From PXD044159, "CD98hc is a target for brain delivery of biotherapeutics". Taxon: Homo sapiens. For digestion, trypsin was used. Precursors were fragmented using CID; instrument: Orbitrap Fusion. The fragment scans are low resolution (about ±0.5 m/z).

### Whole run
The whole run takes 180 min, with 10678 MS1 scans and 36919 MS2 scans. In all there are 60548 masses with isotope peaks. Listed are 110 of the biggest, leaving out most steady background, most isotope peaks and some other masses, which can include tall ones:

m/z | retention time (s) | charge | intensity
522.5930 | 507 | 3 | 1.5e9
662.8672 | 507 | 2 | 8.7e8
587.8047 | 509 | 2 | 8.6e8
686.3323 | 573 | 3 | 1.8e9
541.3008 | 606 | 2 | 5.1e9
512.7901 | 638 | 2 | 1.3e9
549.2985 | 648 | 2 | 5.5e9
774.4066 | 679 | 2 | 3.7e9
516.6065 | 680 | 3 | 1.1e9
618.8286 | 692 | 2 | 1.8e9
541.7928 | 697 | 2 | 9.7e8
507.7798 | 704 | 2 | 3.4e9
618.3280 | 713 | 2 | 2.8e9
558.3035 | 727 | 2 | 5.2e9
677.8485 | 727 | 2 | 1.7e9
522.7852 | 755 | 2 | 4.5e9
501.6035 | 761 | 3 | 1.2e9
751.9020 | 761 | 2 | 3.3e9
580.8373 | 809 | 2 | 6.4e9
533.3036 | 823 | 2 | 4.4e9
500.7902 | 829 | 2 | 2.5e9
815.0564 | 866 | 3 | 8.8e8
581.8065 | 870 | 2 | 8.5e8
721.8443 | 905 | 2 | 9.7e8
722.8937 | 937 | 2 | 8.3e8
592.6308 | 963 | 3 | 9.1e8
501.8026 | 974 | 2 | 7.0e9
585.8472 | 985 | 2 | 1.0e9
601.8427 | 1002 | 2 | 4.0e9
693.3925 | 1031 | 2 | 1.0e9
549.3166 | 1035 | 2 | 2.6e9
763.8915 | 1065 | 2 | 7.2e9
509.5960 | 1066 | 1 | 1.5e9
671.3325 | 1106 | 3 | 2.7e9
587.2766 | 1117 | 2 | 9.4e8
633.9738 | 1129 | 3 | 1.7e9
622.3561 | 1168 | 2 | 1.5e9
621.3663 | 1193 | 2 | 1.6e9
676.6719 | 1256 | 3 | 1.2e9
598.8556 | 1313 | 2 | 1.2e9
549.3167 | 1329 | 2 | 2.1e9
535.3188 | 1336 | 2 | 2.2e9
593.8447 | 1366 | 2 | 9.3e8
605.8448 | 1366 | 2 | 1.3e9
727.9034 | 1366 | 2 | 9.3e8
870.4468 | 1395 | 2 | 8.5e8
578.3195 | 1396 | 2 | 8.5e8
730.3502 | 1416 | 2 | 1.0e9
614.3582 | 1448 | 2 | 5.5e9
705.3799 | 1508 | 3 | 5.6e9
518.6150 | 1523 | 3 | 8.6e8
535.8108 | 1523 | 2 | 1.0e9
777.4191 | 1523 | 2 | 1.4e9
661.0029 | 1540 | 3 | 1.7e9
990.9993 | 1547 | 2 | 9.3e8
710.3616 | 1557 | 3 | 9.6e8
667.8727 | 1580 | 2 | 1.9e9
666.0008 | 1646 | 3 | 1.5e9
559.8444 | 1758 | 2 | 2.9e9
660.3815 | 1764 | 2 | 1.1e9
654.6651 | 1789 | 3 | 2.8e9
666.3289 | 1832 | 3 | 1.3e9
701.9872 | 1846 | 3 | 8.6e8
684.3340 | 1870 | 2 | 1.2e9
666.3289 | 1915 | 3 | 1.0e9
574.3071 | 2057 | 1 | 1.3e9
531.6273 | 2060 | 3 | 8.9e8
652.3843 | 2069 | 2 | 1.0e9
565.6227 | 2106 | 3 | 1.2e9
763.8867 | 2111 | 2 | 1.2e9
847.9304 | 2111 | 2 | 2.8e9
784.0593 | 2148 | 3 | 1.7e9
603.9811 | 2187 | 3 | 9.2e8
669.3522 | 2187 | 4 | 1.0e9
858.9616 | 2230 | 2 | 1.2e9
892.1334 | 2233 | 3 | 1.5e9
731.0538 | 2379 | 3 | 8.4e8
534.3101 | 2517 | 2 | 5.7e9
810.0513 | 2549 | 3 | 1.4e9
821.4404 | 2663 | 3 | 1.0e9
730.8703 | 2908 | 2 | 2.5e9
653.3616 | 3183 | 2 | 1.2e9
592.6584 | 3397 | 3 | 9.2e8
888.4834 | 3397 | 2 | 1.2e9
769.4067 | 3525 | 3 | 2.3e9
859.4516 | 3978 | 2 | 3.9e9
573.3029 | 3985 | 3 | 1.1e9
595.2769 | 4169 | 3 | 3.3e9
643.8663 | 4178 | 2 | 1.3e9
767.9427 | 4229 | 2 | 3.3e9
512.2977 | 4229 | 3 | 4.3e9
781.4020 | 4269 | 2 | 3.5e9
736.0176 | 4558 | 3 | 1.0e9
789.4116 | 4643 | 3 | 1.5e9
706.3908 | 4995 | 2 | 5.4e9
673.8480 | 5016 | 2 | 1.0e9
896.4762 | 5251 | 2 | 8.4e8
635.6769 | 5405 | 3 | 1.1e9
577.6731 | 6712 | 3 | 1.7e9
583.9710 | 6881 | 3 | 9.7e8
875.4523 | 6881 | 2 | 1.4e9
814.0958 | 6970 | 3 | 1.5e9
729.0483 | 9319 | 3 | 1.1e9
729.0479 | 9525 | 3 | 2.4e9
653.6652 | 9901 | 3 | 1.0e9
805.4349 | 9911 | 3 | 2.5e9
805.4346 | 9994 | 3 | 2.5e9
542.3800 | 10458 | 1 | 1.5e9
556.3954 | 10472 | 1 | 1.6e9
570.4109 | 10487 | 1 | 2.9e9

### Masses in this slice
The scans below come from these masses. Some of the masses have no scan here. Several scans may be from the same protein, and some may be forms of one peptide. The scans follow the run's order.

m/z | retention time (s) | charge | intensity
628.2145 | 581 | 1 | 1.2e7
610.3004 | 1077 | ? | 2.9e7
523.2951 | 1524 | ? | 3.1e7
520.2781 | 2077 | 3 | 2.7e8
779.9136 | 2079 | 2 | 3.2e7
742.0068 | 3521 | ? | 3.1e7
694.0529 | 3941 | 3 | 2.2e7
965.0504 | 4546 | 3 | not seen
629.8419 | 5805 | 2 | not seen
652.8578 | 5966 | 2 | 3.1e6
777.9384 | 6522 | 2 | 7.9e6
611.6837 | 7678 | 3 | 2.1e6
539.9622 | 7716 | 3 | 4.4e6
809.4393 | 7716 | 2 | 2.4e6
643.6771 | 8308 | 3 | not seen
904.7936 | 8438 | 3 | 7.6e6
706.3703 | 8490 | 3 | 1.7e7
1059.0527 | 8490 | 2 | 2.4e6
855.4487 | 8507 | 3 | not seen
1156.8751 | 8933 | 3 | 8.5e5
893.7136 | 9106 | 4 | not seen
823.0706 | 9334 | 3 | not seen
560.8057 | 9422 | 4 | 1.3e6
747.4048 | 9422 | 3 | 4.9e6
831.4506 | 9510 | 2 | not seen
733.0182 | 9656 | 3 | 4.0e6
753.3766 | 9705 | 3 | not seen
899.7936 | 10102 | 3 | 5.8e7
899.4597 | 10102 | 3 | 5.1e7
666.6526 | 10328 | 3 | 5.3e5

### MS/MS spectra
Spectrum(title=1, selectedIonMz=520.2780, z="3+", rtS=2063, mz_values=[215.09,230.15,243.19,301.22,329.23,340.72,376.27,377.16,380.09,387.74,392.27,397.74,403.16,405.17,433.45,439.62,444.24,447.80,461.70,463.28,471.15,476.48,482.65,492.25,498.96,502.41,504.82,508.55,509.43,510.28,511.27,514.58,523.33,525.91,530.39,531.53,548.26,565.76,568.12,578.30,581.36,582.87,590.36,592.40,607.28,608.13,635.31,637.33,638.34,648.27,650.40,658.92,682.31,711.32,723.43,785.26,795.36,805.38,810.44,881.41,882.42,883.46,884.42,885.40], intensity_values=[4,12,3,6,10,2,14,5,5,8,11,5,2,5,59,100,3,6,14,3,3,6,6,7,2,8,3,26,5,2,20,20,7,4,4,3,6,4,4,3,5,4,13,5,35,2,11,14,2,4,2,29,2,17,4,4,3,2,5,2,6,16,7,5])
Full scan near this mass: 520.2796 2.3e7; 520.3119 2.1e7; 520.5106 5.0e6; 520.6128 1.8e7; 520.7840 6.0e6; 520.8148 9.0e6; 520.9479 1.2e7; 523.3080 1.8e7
Putative peptide: LEHEYIHNFK[TMT6plex] [99%]
From: Microtubule-associated protein RP/EB family member 3 (MAPRE3, Q9UPY8) (or a close relative)
Peak assignments: 376.27 y(1), 523.33 y(2), 637.33 y(3), 387.74 y(4)²⁺, 444.24 y(5)²⁺, 525.91 y(6)²⁺, 590.36 y(7)²⁺, 658.92 y(8)²⁺, 439.62 y(8)³⁺, 723.43 y(9)²⁺, 243.19 b(2), 380.09 b(3), 785.26 b(6), 461.70 b(7)²⁺, 592.40 b(9)²⁺, 215.09 a(2), 514.58 p-H2O³⁺, 377.16 y(1)+i, 638.34 y(3)+i

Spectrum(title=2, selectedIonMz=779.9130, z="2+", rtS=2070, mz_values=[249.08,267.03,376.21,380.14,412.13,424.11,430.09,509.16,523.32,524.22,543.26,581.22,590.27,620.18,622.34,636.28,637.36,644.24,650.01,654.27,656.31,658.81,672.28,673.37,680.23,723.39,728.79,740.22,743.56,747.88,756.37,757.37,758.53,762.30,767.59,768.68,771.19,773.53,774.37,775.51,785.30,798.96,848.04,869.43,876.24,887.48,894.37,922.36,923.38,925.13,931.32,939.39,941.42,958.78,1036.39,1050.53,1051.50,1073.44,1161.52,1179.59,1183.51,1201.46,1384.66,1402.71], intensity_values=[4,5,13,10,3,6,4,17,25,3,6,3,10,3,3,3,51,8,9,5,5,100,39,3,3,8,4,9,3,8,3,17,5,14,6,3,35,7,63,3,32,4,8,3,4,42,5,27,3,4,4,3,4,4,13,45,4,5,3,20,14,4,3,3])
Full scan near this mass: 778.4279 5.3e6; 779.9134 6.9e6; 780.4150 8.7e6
The same neutral mass as scan 1, in a different charge state and at about the same time. Shared peaks include that scan's b(3), b(6), y(1), y(2), y(3), y(7)²⁺, y(8)²⁺ and y(9)²⁺.
Putative peptide: LEHEYIHNFK[TMT6plex] [99%]
From: Microtubule-associated protein RP/EB family member 3 (MAPRE3, Q9UPY8) (or a close relative)
Peak assignments: 376.21 y(1), 523.32 y(2), 637.36 y(3), 774.37 y(4), 887.48 y(5), 1050.53 y(6), 1179.59 y(7), 590.27 y(7)²⁺, 658.81 y(8)²⁺, 723.39 y(9)²⁺, 380.14 b(3), 509.16 b(4), 672.28 b(5), 785.30 b(6), 922.36 b(7), 1036.39 b(8), 1183.51 b(9), 756.37 y(4)-H2O, 869.43 y(5)-H2O, 1161.52 y(7)-H2O, 650.01 y(8)-H2O²⁺, 654.27 b(5)-H2O, 644.24 a(5), 894.37 a(7), 757.37 y(4)-NH3 or a(6), 771.19 p-H2O²⁺, 524.22 y(2)+i, 673.37 b(5)+i, 775.51 y(4)+i, 923.38 b(7)+i, 1051.50 y(6)+i

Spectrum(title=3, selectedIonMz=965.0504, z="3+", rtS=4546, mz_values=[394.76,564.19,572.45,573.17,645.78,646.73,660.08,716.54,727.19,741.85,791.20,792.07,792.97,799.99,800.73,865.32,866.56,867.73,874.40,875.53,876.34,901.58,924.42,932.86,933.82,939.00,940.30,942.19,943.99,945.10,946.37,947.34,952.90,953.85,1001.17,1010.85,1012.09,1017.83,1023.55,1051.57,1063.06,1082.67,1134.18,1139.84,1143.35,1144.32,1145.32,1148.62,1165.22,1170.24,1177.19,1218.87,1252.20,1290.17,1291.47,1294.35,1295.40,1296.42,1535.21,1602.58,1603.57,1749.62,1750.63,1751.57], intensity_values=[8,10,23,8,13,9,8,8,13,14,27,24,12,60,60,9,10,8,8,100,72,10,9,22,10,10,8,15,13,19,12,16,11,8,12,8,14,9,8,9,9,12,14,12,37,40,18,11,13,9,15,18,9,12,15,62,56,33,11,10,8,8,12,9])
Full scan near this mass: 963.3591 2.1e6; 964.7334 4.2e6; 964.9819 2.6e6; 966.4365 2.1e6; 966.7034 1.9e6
Putative peptide: [TMT6plex]-DC[Carbamidomethyl]PQEC[Carbamidomethyl]DC[Carbamidomethyl]PPNFPTAM[Oxidation]YC[Carbamidomethyl]DNR with an M+1 precursor [65%] / [TMT6plex]-DC[Carbamidomethyl]PQEC[Carbamidomethyl]DC[Carbamidomethyl]PPN[Deamidated]FPTAM[Oxidation]YC[Carbamidomethyl]DNR [25%] / something else [10%]
Either deamidation, or the instrument picked a heavier isotope.
From: Fibromodulin (FMOD, Q06828)
Peak assignments for the leading candidate: 564.19 y(4), 727.19 y(5), 874.40 y(6), 945.10 y(7), 1143.35 y(9), 645.78 y(10)²⁺, 799.99 y(13)²⁺, 1017.83 y(16)²⁺, 1134.18 b(7), 1294.35 b(8), 1602.58 b(11), 1749.62 b(12), 875.53 b(12)²⁺, 1165.22 b(17)²⁺, 1001.17 b(6)-H2O or b(15)-H2O²⁺, 1295.40 b(8)+i, 1603.57 b(11)+i

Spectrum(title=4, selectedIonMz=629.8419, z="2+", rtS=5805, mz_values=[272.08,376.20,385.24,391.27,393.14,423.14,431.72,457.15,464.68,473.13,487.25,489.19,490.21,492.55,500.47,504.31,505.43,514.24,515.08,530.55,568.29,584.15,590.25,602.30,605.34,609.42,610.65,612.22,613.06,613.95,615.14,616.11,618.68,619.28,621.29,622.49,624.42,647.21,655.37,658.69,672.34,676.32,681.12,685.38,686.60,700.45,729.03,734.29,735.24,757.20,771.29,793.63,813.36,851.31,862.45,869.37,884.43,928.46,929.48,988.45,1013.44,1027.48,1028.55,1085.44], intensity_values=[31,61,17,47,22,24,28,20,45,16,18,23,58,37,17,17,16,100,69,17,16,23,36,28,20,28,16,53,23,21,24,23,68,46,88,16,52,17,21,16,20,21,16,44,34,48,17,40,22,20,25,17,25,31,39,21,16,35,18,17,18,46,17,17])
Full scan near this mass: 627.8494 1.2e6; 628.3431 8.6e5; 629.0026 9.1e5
Putative peptide: RDSSRAASRPR [35%] / something else [65%]
From: Tensin-2 (TNS2, Q63HR2), if the peptide is right
Peak assignments: 602.30 b(5), 568.29 y(5)-H2O, 1085.44 y(10)-NH3, 584.15 b(5)-H2O, 655.37 b(6)-H2O, 272.08 y(2) or b(2), 813.36 y(7) or b(8)-H2O

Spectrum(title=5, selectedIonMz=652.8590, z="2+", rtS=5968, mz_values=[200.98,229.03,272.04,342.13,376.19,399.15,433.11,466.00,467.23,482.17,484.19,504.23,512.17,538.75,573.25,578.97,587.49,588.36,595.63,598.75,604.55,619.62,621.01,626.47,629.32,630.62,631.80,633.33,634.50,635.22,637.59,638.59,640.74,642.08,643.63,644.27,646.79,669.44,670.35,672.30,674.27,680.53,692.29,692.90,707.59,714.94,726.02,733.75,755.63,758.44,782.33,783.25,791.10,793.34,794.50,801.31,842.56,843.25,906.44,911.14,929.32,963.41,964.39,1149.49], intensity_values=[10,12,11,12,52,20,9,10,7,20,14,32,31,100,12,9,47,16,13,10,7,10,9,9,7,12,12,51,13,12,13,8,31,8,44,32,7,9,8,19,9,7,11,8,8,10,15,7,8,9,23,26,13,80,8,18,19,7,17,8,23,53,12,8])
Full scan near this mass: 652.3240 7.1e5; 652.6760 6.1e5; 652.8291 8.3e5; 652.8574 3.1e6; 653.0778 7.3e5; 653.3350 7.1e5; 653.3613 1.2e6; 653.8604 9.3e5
Putative peptide: DLLGLC[Carbamidomethyl]EQK[TMT6plex] [99%]
From: Exportin-1 (XPO1, O14980)
Peak assignments: 376.19 y(1), 504.23 y(2), 633.33 y(3), 793.34 y(4), 906.44 y(5), 963.41 y(6), 482.17 y(6)²⁺, 538.75 y(7)²⁺, 229.03 b(2), 342.13 b(3), 399.15 b(4), 512.17 b(5), 672.30 b(6), 801.31 b(7), 929.32 b(8), 783.25 b(7)-H2O, 200.98 a(2), 643.63 p-H2O²⁺, 634.50 y(3)+i, 794.50 y(4)+i, 964.39 y(6)+i

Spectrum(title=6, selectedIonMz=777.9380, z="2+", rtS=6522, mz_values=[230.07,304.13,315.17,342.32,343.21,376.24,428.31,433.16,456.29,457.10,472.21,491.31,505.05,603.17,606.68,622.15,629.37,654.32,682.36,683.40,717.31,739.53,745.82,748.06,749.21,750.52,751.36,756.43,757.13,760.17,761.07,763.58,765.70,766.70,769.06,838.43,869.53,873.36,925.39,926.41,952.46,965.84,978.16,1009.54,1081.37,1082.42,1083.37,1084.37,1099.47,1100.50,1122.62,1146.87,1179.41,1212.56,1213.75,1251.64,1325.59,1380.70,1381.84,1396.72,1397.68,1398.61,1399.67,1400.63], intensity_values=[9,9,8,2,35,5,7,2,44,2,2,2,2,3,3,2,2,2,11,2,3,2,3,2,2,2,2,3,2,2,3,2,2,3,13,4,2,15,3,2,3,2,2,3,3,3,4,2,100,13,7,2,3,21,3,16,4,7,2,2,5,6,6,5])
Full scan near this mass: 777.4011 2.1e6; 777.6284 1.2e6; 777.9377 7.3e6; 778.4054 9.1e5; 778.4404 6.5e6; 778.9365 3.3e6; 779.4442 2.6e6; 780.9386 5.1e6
Putative peptide: [TMT6plex]-LIPEGVNGIEER [99%]
From: Dihydropyrimidinase-related protein 1 (CRMP1, Q14194)
Peak assignments: 304.13 y(2), 433.16 y(3), 603.17 y(5), 717.31 y(6), 873.36 y(8), 1099.47 y(10), 1212.56 y(11), 606.68 y(11)²⁺, 343.21 b(1), 456.29 b(2), 682.36 b(4), 739.53 b(5), 838.43 b(6), 952.46 b(7), 1009.54 b(8), 1122.62 b(9), 1251.64 b(10), 1380.70 b(11), 1081.37 y(10)-H2O, 315.17 a(1), 428.31 a(2), 769.06 p-H2O²⁺, 457.10 b(2)+i, 683.40 b(4)+i, 1100.50 y(10)+i, 1213.75 y(11)+i, 1381.84 b(11)+i

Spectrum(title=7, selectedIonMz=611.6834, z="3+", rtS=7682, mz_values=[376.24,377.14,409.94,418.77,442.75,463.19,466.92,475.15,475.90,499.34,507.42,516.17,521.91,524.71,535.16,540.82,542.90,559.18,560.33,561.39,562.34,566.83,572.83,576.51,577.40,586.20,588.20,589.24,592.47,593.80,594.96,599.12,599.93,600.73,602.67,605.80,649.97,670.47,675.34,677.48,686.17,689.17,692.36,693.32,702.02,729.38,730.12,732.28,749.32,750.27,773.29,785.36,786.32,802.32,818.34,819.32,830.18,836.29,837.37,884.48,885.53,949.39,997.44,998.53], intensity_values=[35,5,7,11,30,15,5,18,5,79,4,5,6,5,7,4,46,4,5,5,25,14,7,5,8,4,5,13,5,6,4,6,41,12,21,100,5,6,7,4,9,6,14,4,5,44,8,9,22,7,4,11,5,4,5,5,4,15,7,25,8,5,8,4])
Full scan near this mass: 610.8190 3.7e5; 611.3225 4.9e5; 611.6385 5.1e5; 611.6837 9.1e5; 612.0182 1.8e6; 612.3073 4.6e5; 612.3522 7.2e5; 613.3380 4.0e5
Putative peptide: [TMT6plex]-VDEIVVLSGDNSK[TMT6plex] [99%]
From: Flotillin-2 (FLOT2, Q14254)
Peak assignments: 376.24 y(1), 463.19 y(2), 577.40 y(3), 692.36 y(4), 749.32 y(5), 836.29 y(6), 418.77 y(6)²⁺, 949.39 y(7), 475.15 y(7)²⁺, 524.71 y(8)²⁺, 785.36 b(5), 884.48 b(6), 442.75 b(6)²⁺, 997.44 b(7), 499.34 b(7)²⁺, 542.90 b(8)²⁺, 729.38 b(12)²⁺, 732.28 y(5)-NH3, 562.34 b(9)-H2O²⁺, 686.17 b(4) or b(11)²⁺, 605.80 p-H2O³⁺, 377.14 y(1)+i, 693.32 y(4)+i, 750.27 y(5)+i, 786.32 b(5)+i, 837.37 y(6)+i, 885.53 b(6)+i, 998.53 b(7)+i

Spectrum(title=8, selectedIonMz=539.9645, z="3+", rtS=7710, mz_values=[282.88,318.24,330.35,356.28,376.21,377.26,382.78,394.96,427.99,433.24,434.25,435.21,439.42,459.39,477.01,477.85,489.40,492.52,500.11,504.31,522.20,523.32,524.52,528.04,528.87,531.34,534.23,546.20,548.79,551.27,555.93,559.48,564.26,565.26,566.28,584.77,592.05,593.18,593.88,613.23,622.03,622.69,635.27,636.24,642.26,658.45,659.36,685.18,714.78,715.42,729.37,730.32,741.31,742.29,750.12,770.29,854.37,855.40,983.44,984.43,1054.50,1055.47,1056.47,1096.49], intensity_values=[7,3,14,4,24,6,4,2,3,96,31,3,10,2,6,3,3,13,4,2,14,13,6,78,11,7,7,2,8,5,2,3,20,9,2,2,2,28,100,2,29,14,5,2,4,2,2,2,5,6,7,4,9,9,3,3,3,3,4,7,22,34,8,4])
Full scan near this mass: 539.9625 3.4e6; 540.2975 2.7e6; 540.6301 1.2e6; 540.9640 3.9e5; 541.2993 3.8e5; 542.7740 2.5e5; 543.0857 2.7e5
Putative peptide: IGEAEAAVIEAMGK[TMT6plex] [99%]
From: Flotillin-2 (FLOT2, Q14254)
Peak assignments: 376.21 y(1), 433.24 y(2), 564.26 y(3), 635.27 y(4), 439.42 y(6)²⁺, 500.11 b(5), 642.26 b(7), 741.31 b(8), 854.37 b(9), 983.44 b(10), 492.52 b(10)²⁺, 1054.50 b(11), 528.04 b(11)²⁺, 593.18 b(12)²⁺, 622.03 b(13)²⁺, 377.26 y(1)+i, 434.25 y(2)+i, 565.26 y(3)+i, 636.24 y(4)+i

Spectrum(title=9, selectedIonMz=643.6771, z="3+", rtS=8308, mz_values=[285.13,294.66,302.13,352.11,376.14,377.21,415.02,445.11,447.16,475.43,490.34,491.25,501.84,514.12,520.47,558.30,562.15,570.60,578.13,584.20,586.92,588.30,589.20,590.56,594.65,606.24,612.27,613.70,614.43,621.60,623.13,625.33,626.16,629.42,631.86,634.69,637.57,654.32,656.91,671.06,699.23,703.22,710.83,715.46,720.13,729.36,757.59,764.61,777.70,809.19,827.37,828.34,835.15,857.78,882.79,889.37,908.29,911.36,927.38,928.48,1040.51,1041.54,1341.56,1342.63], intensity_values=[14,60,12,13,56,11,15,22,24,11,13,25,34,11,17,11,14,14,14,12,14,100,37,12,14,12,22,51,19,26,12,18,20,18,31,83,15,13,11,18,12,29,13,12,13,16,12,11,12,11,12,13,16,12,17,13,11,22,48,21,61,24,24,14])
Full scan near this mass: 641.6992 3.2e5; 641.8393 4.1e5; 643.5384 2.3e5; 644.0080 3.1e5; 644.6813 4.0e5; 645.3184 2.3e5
Putative peptide: IAVGSDADVVIWDPDK[TMT6plex] [99%]
From: Dihydropyrimidinase-related protein 1 (CRMP1, Q14194)
Peak assignments: 376.14 y(1), 491.25 y(2), 588.30 y(3), 294.66 y(3)²⁺, 703.22 y(4), 352.11 y(4)²⁺, 889.37 y(5), 501.84 y(6)²⁺, 908.29 y(15)²⁺, 729.36 b(8), 828.34 b(9), 927.38 b(10), 1040.51 b(11), 613.70 b(12)²⁺, 1341.56 b(13), 720.13 b(14)²⁺, 710.83 b(14)-H2O²⁺, 637.57 p-H2O³⁺, 377.21 y(1)+i, 589.20 y(3)+i, 928.48 b(10)+i, 1041.54 b(11)+i, 1342.63 b(13)+i

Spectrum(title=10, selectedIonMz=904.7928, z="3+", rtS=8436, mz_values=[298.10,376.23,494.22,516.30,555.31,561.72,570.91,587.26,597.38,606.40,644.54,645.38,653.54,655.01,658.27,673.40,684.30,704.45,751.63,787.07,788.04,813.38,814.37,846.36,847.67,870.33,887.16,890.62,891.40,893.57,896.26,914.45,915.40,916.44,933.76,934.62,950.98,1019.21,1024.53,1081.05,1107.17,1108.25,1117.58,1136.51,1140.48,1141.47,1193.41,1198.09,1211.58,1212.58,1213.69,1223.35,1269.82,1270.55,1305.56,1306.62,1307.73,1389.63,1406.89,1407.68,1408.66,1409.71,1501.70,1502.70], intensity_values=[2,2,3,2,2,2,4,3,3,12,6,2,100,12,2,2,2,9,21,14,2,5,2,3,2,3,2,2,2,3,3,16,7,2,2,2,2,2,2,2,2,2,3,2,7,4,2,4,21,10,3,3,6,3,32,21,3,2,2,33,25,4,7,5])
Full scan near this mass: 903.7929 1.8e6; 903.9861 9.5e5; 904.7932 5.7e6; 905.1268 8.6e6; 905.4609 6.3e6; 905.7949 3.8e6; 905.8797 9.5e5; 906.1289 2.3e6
Putative peptide: [TMT6plex]-DPLEETPEAPVPTNM[Oxidation]STAADLLR [99%]
From: Tensin-2 (TNS2, Q63HR2)
Peak assignments: 516.30 y(4), 587.26 y(5), 846.36 y(8), 1305.56 y(12), 653.54 y(12)²⁺, 1501.70 y(14), 751.63 y(14)²⁺, 787.07 y(15)²⁺, 555.31 b(3), 684.30 b(4), 813.38 b(5), 914.45 b(6), 1140.48 b(8), 1211.58 b(9), 606.40 b(9)²⁺, 655.01 b(10)²⁺, 1407.68 b(11), 704.45 b(11)²⁺, 1269.82 b(22)²⁺, 814.37 b(5)+i, 915.40 b(6)+i, 1141.47 b(8)+i, 1212.58 b(9)+i, 1306.62 y(12)+i, 1408.66 b(11)+i, 1502.70 y(14)+i

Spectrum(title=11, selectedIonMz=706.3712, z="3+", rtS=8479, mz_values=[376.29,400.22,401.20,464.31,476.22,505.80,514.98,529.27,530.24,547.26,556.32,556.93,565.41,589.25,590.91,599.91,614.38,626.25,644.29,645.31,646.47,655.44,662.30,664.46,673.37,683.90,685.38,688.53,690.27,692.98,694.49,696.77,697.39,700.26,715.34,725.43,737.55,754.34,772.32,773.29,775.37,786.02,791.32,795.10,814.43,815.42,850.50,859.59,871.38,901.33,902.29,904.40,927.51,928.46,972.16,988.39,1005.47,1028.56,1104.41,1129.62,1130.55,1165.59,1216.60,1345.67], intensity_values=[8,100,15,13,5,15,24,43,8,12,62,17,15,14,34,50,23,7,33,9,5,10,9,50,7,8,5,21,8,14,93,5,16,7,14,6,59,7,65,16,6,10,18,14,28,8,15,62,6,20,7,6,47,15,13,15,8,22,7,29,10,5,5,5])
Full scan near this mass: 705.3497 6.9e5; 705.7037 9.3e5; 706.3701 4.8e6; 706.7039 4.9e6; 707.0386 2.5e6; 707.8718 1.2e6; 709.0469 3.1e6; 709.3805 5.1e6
Putative peptide: [TMT6plex]-DGLVSLLTTSEGADEPQR [99%]
From: Galactokinase (GALK1, P51570)
Peak assignments: 400.22 y(3), 529.27 y(4), 644.29 y(5), 715.34 y(6), 772.32 y(7), 901.33 y(8), 988.39 y(9), 614.38 b(4), 814.43 b(6), 927.51 b(7), 464.31 b(7)²⁺, 1028.56 b(8), 514.98 b(8)²⁺, 1129.62 b(9), 565.41 b(9)²⁺, 1216.60 b(10), 1345.67 b(11), 737.55 b(13)²⁺, 795.10 b(14)²⁺, 859.59 b(15)²⁺, 972.16 b(17)²⁺, 626.25 y(5)-H2O, 754.34 y(7)-H2O, 556.32 b(9)-H2O²⁺, 599.91 b(10)-H2O²⁺, 664.46 b(11)-H2O²⁺, 692.98 b(12)-H2O²⁺, 786.02 b(14)-H2O²⁺, 850.50 b(15)-H2O²⁺, 401.20 y(3)+i, 530.24 y(4)+i, 645.31 y(5)+i, 773.29 y(7)+i, 815.42 b(6)+i, 902.29 y(8)+i, 928.46 b(7)+i, 1130.55 b(9)+i

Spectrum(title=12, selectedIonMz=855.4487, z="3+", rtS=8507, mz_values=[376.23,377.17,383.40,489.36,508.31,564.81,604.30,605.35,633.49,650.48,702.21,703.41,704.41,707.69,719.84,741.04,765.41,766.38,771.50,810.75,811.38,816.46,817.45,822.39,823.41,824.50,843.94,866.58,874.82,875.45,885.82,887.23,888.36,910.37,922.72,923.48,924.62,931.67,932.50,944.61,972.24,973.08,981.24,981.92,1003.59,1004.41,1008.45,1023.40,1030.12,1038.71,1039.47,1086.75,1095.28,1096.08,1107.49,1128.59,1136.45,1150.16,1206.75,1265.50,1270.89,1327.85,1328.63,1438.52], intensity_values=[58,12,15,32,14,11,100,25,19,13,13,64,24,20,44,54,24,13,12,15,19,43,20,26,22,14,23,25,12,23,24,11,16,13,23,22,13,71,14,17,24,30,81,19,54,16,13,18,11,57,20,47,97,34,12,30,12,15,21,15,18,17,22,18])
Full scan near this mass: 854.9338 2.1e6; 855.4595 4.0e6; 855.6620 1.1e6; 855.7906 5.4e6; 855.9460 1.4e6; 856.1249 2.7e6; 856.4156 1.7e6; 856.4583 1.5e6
Putative peptide: NGGHETDAQILELNQQLVDLK[TMT6plex] [90%]
From: Microtubule-associated protein RP/EB family member 3 (MAPRE3, Q9UPY8)
Peak assignments: 376.23 y(1), 489.36 y(2), 604.30 y(3), 703.41 y(4), 816.46 y(5), 944.61 y(6), 650.48 y(9)²⁺, 771.50 y(11)²⁺, 910.37 b(9), 1023.40 b(10), 1136.45 b(11), 1265.50 b(12), 633.49 b(12)²⁺, 810.75 b(15)²⁺, 874.82 b(16)²⁺, 931.67 b(17)²⁺, 981.24 b(18)²⁺, 1038.71 b(19)²⁺, 1095.28 b(20)²⁺, 377.17 y(1)+i, 605.35 y(3)+i, 704.41 y(4)+i, 817.45 y(5)+i

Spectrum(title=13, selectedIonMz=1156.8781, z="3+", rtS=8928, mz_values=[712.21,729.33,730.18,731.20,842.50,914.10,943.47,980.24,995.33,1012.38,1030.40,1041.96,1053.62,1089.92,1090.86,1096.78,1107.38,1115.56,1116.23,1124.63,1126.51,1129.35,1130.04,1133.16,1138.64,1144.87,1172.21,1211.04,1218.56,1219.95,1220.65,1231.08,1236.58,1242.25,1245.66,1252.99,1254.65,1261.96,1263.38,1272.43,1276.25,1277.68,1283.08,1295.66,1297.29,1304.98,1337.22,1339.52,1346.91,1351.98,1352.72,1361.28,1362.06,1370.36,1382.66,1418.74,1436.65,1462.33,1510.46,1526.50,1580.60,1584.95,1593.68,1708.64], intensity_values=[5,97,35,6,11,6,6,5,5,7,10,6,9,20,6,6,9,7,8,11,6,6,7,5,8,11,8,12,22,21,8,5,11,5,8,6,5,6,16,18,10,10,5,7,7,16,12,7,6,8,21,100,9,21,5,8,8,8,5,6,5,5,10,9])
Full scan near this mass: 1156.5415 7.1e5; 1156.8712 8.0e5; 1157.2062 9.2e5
Putative peptide: [TMT6plex]-TPDDFLNSVDEMDTGDTINQSTLPSQQNR with an M+1 precursor [90%]
From: Transcriptional coactivator YAP1 (YAP1, P46937)
Peak assignments: 729.33 y(6), 842.50 y(7), 943.47 y(8), 1030.40 y(9), 1272.43 y(11), 1593.68 b(12), 1708.64 b(13), 1041.96 b(17)²⁺, 1219.95 b(20)²⁺, 1263.38 b(21)²⁺, 1370.36 b(23)²⁺, 1418.74 b(24)²⁺, 1462.33 b(25)²⁺, 712.21 y(6)-NH3, 1012.38 y(9)-H2O, 1361.28 b(23)-H2O²⁺, 1218.56 b(9) or y(22)²⁺, 730.18 y(6)+i

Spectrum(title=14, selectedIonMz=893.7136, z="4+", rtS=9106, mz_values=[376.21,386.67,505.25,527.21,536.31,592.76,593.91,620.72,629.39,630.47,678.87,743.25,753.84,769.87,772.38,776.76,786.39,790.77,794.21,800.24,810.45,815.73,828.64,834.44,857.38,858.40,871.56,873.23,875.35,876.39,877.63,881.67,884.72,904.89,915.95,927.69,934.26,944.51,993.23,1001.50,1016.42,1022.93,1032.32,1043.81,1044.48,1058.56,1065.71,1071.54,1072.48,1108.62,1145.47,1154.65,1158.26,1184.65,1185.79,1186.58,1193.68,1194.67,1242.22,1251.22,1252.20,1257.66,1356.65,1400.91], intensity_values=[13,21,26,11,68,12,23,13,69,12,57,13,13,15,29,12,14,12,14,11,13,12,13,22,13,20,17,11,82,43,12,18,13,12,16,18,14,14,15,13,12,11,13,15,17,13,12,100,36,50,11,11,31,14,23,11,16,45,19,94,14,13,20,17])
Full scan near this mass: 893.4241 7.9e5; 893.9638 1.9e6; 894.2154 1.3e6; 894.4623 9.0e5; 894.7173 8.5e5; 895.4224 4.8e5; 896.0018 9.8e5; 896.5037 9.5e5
Putative peptide: [TMT6plex]-VLSSTINNQAVETDEGIEEEIPDSPGIEK[TMT6plex] [99%]
From: Rho GTPase-activating protein 12 (ARHGAP12, Q8IWW6)
Peak assignments: 376.21 y(1), 505.25 y(2), 772.38 y(5), 386.67 y(5)²⁺, 1071.54 y(8), 536.31 y(8)²⁺, 1184.65 y(9), 592.76 y(9)²⁺, 786.39 y(12)²⁺, 871.56 y(14)²⁺, 1044.48 y(17)²⁺, 1108.62 y(18)²⁺, 1158.26 y(19)²⁺, 1193.68 y(20)²⁺, 1058.56 b(8), 629.39 b(10)²⁺, 1356.65 b(11), 678.87 b(11)²⁺, 915.95 b(15)²⁺, 1065.71 b(18)²⁺, 1194.67 b(20)²⁺, 1251.22 b(21)²⁺, 1400.91 b(24)²⁺, 1242.22 b(21)-H2O²⁺, 944.51 b(7) or b(16)²⁺, 1257.66 b(10) or y(21)²⁺, 1072.48 y(8)+i

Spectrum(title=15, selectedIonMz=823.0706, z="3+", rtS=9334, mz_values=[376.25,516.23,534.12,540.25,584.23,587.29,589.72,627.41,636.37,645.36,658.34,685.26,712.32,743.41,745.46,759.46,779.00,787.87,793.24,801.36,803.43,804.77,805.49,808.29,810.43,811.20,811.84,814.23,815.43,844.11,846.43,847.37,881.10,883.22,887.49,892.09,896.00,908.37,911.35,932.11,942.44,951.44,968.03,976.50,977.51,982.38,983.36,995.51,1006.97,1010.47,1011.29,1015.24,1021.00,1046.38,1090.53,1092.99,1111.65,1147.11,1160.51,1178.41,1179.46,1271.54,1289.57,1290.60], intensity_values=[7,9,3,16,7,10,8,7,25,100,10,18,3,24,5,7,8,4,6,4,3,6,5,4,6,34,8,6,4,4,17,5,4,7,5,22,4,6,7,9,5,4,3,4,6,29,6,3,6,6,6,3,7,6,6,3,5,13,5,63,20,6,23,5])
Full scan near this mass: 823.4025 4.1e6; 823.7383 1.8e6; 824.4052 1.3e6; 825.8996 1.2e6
Against scan 10, this peptide measures about 245.17 Da lighter. Shared peaks include that scan's y(4), y(5) and y(8). Moved by the same mass, divided by the ion's charge: scan 10's b(22)²⁺ to 1147.11.
Putative peptide: DPLEETPEAPVPTNMSTAADLLR [99%]
From: Tensin-2 (TNS2, Q63HR2)
Peak assignments: 516.23 y(4), 587.29 y(5), 658.34 y(6), 759.46 y(7), 846.43 y(8), 977.51 y(9), 1289.57 y(12), 645.36 y(12)²⁺, 743.41 y(14)²⁺, 779.00 y(15)²⁺, 892.09 y(17)²⁺, 942.44 y(18)²⁺, 1006.97 y(19)²⁺, 584.23 b(5), 685.26 b(6), 911.35 b(8), 982.38 b(9), 540.25 b(10)²⁺, 1178.41 b(11), 589.72 b(11)²⁺, 811.20 b(15)²⁺, 976.50 b(19)²⁺, 1090.53 b(21)²⁺, 1147.11 b(22)²⁺, 636.37 y(12)-H2O²⁺, 1160.51 b(11)-H2O, 932.11 b(18)-H2O²⁺, 847.37 y(8)+i, 983.36 b(9)+i, 1179.46 b(11)+i, 1290.60 y(12)+i

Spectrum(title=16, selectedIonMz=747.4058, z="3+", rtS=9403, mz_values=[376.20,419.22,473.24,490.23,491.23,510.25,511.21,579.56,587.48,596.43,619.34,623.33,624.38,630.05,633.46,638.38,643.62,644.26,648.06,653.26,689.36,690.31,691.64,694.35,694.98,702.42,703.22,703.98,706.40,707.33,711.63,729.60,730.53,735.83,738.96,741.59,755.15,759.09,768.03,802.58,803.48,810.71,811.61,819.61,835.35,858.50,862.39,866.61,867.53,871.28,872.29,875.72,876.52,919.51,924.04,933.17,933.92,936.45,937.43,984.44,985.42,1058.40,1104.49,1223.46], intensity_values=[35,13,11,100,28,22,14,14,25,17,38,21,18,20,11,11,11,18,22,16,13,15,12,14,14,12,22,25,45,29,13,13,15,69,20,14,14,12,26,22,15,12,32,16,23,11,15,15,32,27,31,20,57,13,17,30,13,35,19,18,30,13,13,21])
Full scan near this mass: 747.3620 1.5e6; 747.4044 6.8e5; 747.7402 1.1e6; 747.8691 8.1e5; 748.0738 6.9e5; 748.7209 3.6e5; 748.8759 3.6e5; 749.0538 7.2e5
Putative peptide: IQHLEQLLESITESENK[TMT6plex] [99%]
From: Nesprin-2 (SYNE2, Q8WXH0)
Peak assignments: 376.20 y(1), 490.23 y(2), 619.34 y(3), 706.40 y(4), 835.35 y(5), 936.45 y(6), 633.46 y(9)²⁺, 690.31 y(10)²⁺, 862.39 b(7), 1104.49 b(9), 596.43 b(10)²⁺, 768.03 b(13)²⁺, 811.61 b(14)²⁺, 933.17 b(16)²⁺, 473.24 y(2)-NH3, 689.36 y(4)-NH3, 694.35 b(12)-H2O²⁺, 924.04 b(16)-H2O²⁺, 741.59 p-H2O³⁺, 491.23 y(2)+i, 937.43 y(6)+i

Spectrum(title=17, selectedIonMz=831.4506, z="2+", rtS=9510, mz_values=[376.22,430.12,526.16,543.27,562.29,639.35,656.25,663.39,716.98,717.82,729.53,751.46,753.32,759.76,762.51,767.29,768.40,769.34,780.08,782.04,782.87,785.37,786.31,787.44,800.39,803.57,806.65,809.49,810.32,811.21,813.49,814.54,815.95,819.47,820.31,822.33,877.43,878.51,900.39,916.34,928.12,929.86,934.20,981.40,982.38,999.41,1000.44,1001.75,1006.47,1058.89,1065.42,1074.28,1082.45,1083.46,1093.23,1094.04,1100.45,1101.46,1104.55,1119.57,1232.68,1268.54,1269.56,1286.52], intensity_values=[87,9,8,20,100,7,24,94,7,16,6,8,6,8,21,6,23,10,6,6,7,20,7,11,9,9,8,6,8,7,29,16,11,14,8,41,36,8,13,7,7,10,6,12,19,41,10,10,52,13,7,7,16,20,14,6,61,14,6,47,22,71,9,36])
Putative peptide: DSNLLLEDVTWK[TMT6plex] [99%]
From: Pyruvate dehydrogenase phosphatase regulatory subunit, mitochondrial (PDPR, Q8NCN5)
Peak assignments: 376.22 y(1), 562.29 y(2), 663.39 y(3), 762.51 y(4), 877.43 y(5), 1006.47 y(6), 1119.57 y(7), 1232.68 y(8), 430.12 b(4), 543.27 b(5), 656.25 b(6), 785.37 b(7), 900.39 b(8), 999.41 b(9), 1100.45 b(10), 1286.52 b(11), 526.16 b(5)-NH3, 639.35 b(6)-NH3, 767.29 b(7)-H2O, 768.40 b(7)-NH3, 981.40 b(9)-H2O, 982.38 b(9)-NH3, 1082.45 b(10)-H2O, 1083.46 b(10)-NH3, 1268.54 b(11)-H2O, 822.33 p-H2O²⁺, 769.34 b(7)-NH3+i, 786.31 b(7)+i, 878.51 y(5)+i, 1000.44 b(9)+i, 1101.46 b(10)+i

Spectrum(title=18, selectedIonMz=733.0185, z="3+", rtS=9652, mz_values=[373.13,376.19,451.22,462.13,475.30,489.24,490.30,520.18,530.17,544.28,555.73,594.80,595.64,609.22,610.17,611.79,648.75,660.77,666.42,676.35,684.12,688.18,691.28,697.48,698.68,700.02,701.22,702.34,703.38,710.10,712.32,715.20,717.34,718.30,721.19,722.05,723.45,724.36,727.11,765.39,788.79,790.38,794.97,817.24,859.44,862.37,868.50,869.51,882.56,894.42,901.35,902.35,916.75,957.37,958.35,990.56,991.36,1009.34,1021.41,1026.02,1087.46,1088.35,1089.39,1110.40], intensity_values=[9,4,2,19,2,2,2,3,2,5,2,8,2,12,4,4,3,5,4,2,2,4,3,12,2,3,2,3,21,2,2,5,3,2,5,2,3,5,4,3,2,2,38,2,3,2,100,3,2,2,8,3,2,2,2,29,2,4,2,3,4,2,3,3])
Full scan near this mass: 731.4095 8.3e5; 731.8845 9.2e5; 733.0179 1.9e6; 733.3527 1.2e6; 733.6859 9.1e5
Putative peptide: [TMT6plex]-DQLDEAWTDERFPFQA [99%]
From: Tensin-2 (TNS2, Q63HR2)
Peak assignments: 462.13 y(4), 609.22 y(5), 765.39 y(6), 1009.34 y(8), 1110.40 y(9), 555.73 y(9)²⁺, 648.75 y(10)²⁺, 901.35 b(6), 1087.46 b(7), 594.80 b(8)²⁺, 794.97 b(11)²⁺, 868.50 b(12)²⁺, 990.56 b(14)²⁺, 610.17 y(5)+i, 902.35 b(6)+i, 1088.35 b(7)+i

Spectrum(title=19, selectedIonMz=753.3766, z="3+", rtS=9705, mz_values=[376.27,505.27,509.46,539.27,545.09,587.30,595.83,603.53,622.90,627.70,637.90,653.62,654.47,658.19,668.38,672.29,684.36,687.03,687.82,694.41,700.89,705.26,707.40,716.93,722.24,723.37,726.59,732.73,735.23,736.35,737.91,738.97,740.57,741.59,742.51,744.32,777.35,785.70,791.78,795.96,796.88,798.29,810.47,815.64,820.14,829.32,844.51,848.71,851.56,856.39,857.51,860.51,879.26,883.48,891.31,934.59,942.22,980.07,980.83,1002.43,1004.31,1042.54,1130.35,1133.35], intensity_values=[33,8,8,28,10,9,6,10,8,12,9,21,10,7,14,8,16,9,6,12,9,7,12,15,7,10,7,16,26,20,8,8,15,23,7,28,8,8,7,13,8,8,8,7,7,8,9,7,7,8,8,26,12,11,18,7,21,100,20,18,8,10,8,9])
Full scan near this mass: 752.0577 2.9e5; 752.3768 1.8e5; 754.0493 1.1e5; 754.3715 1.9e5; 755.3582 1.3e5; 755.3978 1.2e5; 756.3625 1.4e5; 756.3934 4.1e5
Putative peptide: TSEQVC[Carbamidomethyl]SVLESLEQEYK[TMT6plex] [99%]
From: Triple functional domain protein (TRIO, O75962)
Peak assignments: 376.27 y(1), 539.27 y(2), 668.38 y(3), 627.70 y(8)²⁺, 684.36 y(9)²⁺, 777.35 y(11)²⁺, 545.09 b(5), 705.26 b(6), 891.31 b(8), 1004.31 b(9), 1133.35 b(10), 795.96 b(14)²⁺, 860.51 b(15)²⁺, 942.22 b(16)²⁺, 851.56 b(15)-H2O²⁺

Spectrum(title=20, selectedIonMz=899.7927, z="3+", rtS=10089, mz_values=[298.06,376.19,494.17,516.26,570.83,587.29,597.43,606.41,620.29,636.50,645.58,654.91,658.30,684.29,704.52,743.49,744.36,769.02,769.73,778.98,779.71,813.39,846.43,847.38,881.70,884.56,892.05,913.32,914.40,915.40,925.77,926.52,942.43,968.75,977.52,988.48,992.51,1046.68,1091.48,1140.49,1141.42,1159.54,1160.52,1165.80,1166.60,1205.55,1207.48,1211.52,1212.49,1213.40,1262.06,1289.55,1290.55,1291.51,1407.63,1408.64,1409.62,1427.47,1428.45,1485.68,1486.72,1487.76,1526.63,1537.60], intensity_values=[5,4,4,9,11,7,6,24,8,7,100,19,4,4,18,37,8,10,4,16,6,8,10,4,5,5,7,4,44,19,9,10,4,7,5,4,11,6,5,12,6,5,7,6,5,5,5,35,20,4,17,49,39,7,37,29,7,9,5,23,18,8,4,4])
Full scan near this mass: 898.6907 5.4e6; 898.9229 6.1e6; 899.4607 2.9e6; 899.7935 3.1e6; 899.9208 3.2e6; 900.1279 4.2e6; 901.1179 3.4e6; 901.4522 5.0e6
Putative peptide: [TMT6plex]-DPLEETPEAPVPTNMSTAADLLR with an M+1 precursor [90%]
From: Tensin-2 (TNS2, Q63HR2)
Peak assignments: 516.26 y(4), 587.29 y(5), 658.30 y(6), 846.43 y(8), 977.52 y(9), 1091.48 y(10), 1289.55 y(12), 645.58 y(12)²⁺, 1485.68 y(14), 743.49 y(14)²⁺, 778.98 y(15)²⁺, 892.05 y(17)²⁺, 942.43 y(18)²⁺, 684.29 b(4), 813.39 b(5), 914.40 b(6), 1140.49 b(8), 570.83 b(8)²⁺, 1211.52 b(9), 606.41 b(9)²⁺, 654.91 b(10)²⁺, 1407.63 b(11), 704.52 b(11)²⁺, 925.77 b(15)²⁺, 1262.06 b(22)²⁺, 847.38 y(8)+i, 915.40 b(6)+i, 1141.42 b(8)+i, 1212.49 b(9)+i, 1290.55 y(12)+i, 1408.64 b(11)+i

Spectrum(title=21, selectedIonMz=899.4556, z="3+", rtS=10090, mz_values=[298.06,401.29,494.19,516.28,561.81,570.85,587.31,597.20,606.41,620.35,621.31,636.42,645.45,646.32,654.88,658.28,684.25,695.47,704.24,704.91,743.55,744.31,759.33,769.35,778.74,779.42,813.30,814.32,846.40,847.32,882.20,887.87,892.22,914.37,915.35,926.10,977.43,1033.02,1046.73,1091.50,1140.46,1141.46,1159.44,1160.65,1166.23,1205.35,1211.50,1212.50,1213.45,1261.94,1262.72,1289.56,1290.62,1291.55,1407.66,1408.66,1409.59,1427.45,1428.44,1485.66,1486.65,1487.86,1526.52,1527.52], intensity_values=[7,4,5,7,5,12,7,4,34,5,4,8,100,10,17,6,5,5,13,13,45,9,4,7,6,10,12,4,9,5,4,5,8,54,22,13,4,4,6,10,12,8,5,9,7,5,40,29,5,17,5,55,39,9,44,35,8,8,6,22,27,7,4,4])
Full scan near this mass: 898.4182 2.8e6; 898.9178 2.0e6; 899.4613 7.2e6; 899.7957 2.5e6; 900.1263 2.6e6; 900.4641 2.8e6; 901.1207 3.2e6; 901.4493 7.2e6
Relative to scan 15, this peptide measures about 229.16 Da heavier. The peaks in common include that scan's y(7), y(8), y(9), y(12), y(12)²⁺, y(14)²⁺, y(15)²⁺ and y(17)²⁺. Shifted by that mass, divided by the ion's charge: scan 15's b(5) to 813.30, b(6) to 914.37, b(8) to 1140.46, b(9) to 1211.50, b(10)²⁺ to 654.88.
Putative peptide: [TMT6plex]-DPLEETPEAPVPTNMSTAADLLR [99%]
From: Tensin-2 (TNS2, Q63HR2)
Peak assignments: 401.29 y(3), 516.28 y(4), 587.31 y(5), 658.28 y(6), 759.33 y(7), 846.40 y(8), 977.43 y(9), 1091.50 y(10), 1289.56 y(12), 645.45 y(12)²⁺, 1485.66 y(14), 743.55 y(14)²⁺, 778.74 y(15)²⁺, 892.22 y(17)²⁺, 684.25 b(4), 813.30 b(5), 914.37 b(6), 1140.46 b(8), 570.85 b(8)²⁺, 1211.50 b(9), 606.41 b(9)²⁺, 654.88 b(10)²⁺, 1407.66 b(11), 704.24 b(11)²⁺, 926.10 b(15)²⁺, 1261.94 b(22)²⁺, 636.42 y(12)-H2O²⁺, 1486.65 b(12)-H2O, 814.32 b(5)+i, 847.32 y(8)+i, 915.35 b(6)+i, 1141.46 b(8)+i, 1212.50 b(9)+i, 1290.62 y(12)+i, 1408.66 b(11)+i

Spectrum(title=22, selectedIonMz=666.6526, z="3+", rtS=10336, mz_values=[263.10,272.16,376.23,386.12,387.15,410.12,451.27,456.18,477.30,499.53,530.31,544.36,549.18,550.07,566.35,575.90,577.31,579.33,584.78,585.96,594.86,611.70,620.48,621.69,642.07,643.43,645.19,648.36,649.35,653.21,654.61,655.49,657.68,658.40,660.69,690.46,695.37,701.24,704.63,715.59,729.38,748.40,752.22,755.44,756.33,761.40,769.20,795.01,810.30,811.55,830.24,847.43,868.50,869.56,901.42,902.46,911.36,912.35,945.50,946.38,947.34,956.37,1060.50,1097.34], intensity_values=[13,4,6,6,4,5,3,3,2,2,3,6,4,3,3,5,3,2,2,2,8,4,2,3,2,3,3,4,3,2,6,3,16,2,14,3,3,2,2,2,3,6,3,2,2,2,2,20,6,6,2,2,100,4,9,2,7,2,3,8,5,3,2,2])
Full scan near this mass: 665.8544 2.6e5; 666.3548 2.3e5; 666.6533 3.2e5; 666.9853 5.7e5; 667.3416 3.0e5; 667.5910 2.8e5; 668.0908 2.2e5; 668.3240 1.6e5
Against scan 18, this peptide measures about 199.10 Da lighter. Shared peaks include scan 18's b(6), b(11)²⁺ and b(12)²⁺. Shifted by that mass: scan 18's y(4) to 263.10 (y(2) here), y(5) to 410.12 (y(3) here), y(6) to 566.35 (y(4) here), y(8) to 810.30 (y(6) here), y(9) to 911.36 (y(7) here).
Putative peptide: [TMT6plex]-DQLDEAWTDERFPF [99%]
From: Tensin-2 (TNS2, Q63HR2)
Peak assignments: 263.10 y(2), 410.12 y(3), 566.35 y(4), 695.37 y(5), 810.30 y(6), 911.36 y(7), 584.78 y(9)²⁺, 701.24 b(4), 901.42 b(6), 795.01 b(11)²⁺, 868.50 b(12)²⁺, 660.69 p-H2O³⁺, 902.46 b(6)+i, 912.35 y(7)+i

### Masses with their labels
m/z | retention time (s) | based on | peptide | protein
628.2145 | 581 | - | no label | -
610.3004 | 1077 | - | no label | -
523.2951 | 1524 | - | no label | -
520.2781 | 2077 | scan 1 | LEHEYIHNFK[TMT6plex] | MAPRE3 (or a close relative)
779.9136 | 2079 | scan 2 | LEHEYIHNFK[TMT6plex] | MAPRE3 (or a close relative)
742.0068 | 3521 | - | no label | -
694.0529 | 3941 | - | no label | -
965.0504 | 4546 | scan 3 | [TMT6plex]-DC[Carbamidomethyl]PQEC[Carbamidomethyl]DC[Carbamidomethyl]PPNFPTAM[Oxidation]YC[Carbamidomethyl]DNR with an M+1 precursor (uncertain) | FMOD
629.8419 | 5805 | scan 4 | RDSSRAASRPR (only a guess) | TNS2, if the peptide is right
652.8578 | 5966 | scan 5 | DLLGLC[Carbamidomethyl]EQK[TMT6plex] | XPO1
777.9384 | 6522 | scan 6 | [TMT6plex]-LIPEGVNGIEER | CRMP1
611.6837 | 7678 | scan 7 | [TMT6plex]-VDEIVVLSGDNSK[TMT6plex] | FLOT2
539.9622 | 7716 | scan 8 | IGEAEAAVIEAMGK[TMT6plex] | FLOT2
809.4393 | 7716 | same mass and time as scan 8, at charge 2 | IGEAEAAVIEAMGK[TMT6plex] | FLOT2
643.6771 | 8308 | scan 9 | IAVGSDADVVIWDPDK[TMT6plex] | CRMP1
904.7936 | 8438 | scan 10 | [TMT6plex]-DPLEETPEAPVPTNM[Oxidation]STAADLLR | TNS2
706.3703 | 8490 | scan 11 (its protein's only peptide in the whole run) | [TMT6plex]-DGLVSLLTTSEGADEPQR | GALK1 (rests on one peptide)
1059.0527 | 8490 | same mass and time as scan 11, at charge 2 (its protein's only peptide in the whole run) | [TMT6plex]-DGLVSLLTTSEGADEPQR | GALK1 (rests on one peptide)
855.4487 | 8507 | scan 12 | NGGHETDAQILELNQQLVDLK[TMT6plex] | MAPRE3
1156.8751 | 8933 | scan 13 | [TMT6plex]-TPDDFLNSVDEMDTGDTINQSTLPSQQNR with an M+1 precursor | YAP1
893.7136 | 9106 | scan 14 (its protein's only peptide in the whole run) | [TMT6plex]-VLSSTINNQAVETDEGIEEEIPDSPGIEK[TMT6plex] | ARHGAP12 (rests on one peptide)
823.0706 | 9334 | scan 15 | DPLEETPEAPVPTNMSTAADLLR | TNS2
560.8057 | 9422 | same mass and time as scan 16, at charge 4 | IQHLEQLLESITESENK[TMT6plex] | SYNE2
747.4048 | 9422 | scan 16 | IQHLEQLLESITESENK[TMT6plex] | SYNE2
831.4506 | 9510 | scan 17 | DSNLLLEDVTWK[TMT6plex] | PDPR
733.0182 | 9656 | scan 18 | [TMT6plex]-DQLDEAWTDERFPFQA | TNS2
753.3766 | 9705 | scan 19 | TSEQVC[Carbamidomethyl]SVLESLEQEYK[TMT6plex] | TRIO
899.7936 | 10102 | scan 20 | [TMT6plex]-DPLEETPEAPVPTNMSTAADLLR with an M+1 precursor | TNS2
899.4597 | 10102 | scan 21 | [TMT6plex]-DPLEETPEAPVPTNMSTAADLLR | TNS2
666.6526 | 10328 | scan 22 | [TMT6plex]-DQLDEAWTDERFPF | TNS2

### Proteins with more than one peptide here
- Scans 1, 2 and 12: 2 peptides of Microtubule-associated protein RP/EB family member 3 (MAPRE3, Q9UPY8). These scans cover residues 67-76 and 193-213 of its 281 residues. 1 of the peptides could also come from a close relative.
- Scans 6 and 9: 2 peptides of Dihydropyrimidinase-related protein 1 (CRMP1, Q14194). These scans cover residues 350-361 and 401-416 of its 572 residues.
- Scans 7 and 8: 2 peptides of Flotillin-2 (FLOT2, Q14254). These scans cover residues 322-335 and 378-390 of its 428 residues.
- Scans 10, 15, 18, 20, 21 and 22: 3 peptides of Tensin-2 (TNS2, Q63HR2). These scans cover residues 401-416 and 1249-1271 of its 1409 residues. Scan 4 may belong here too.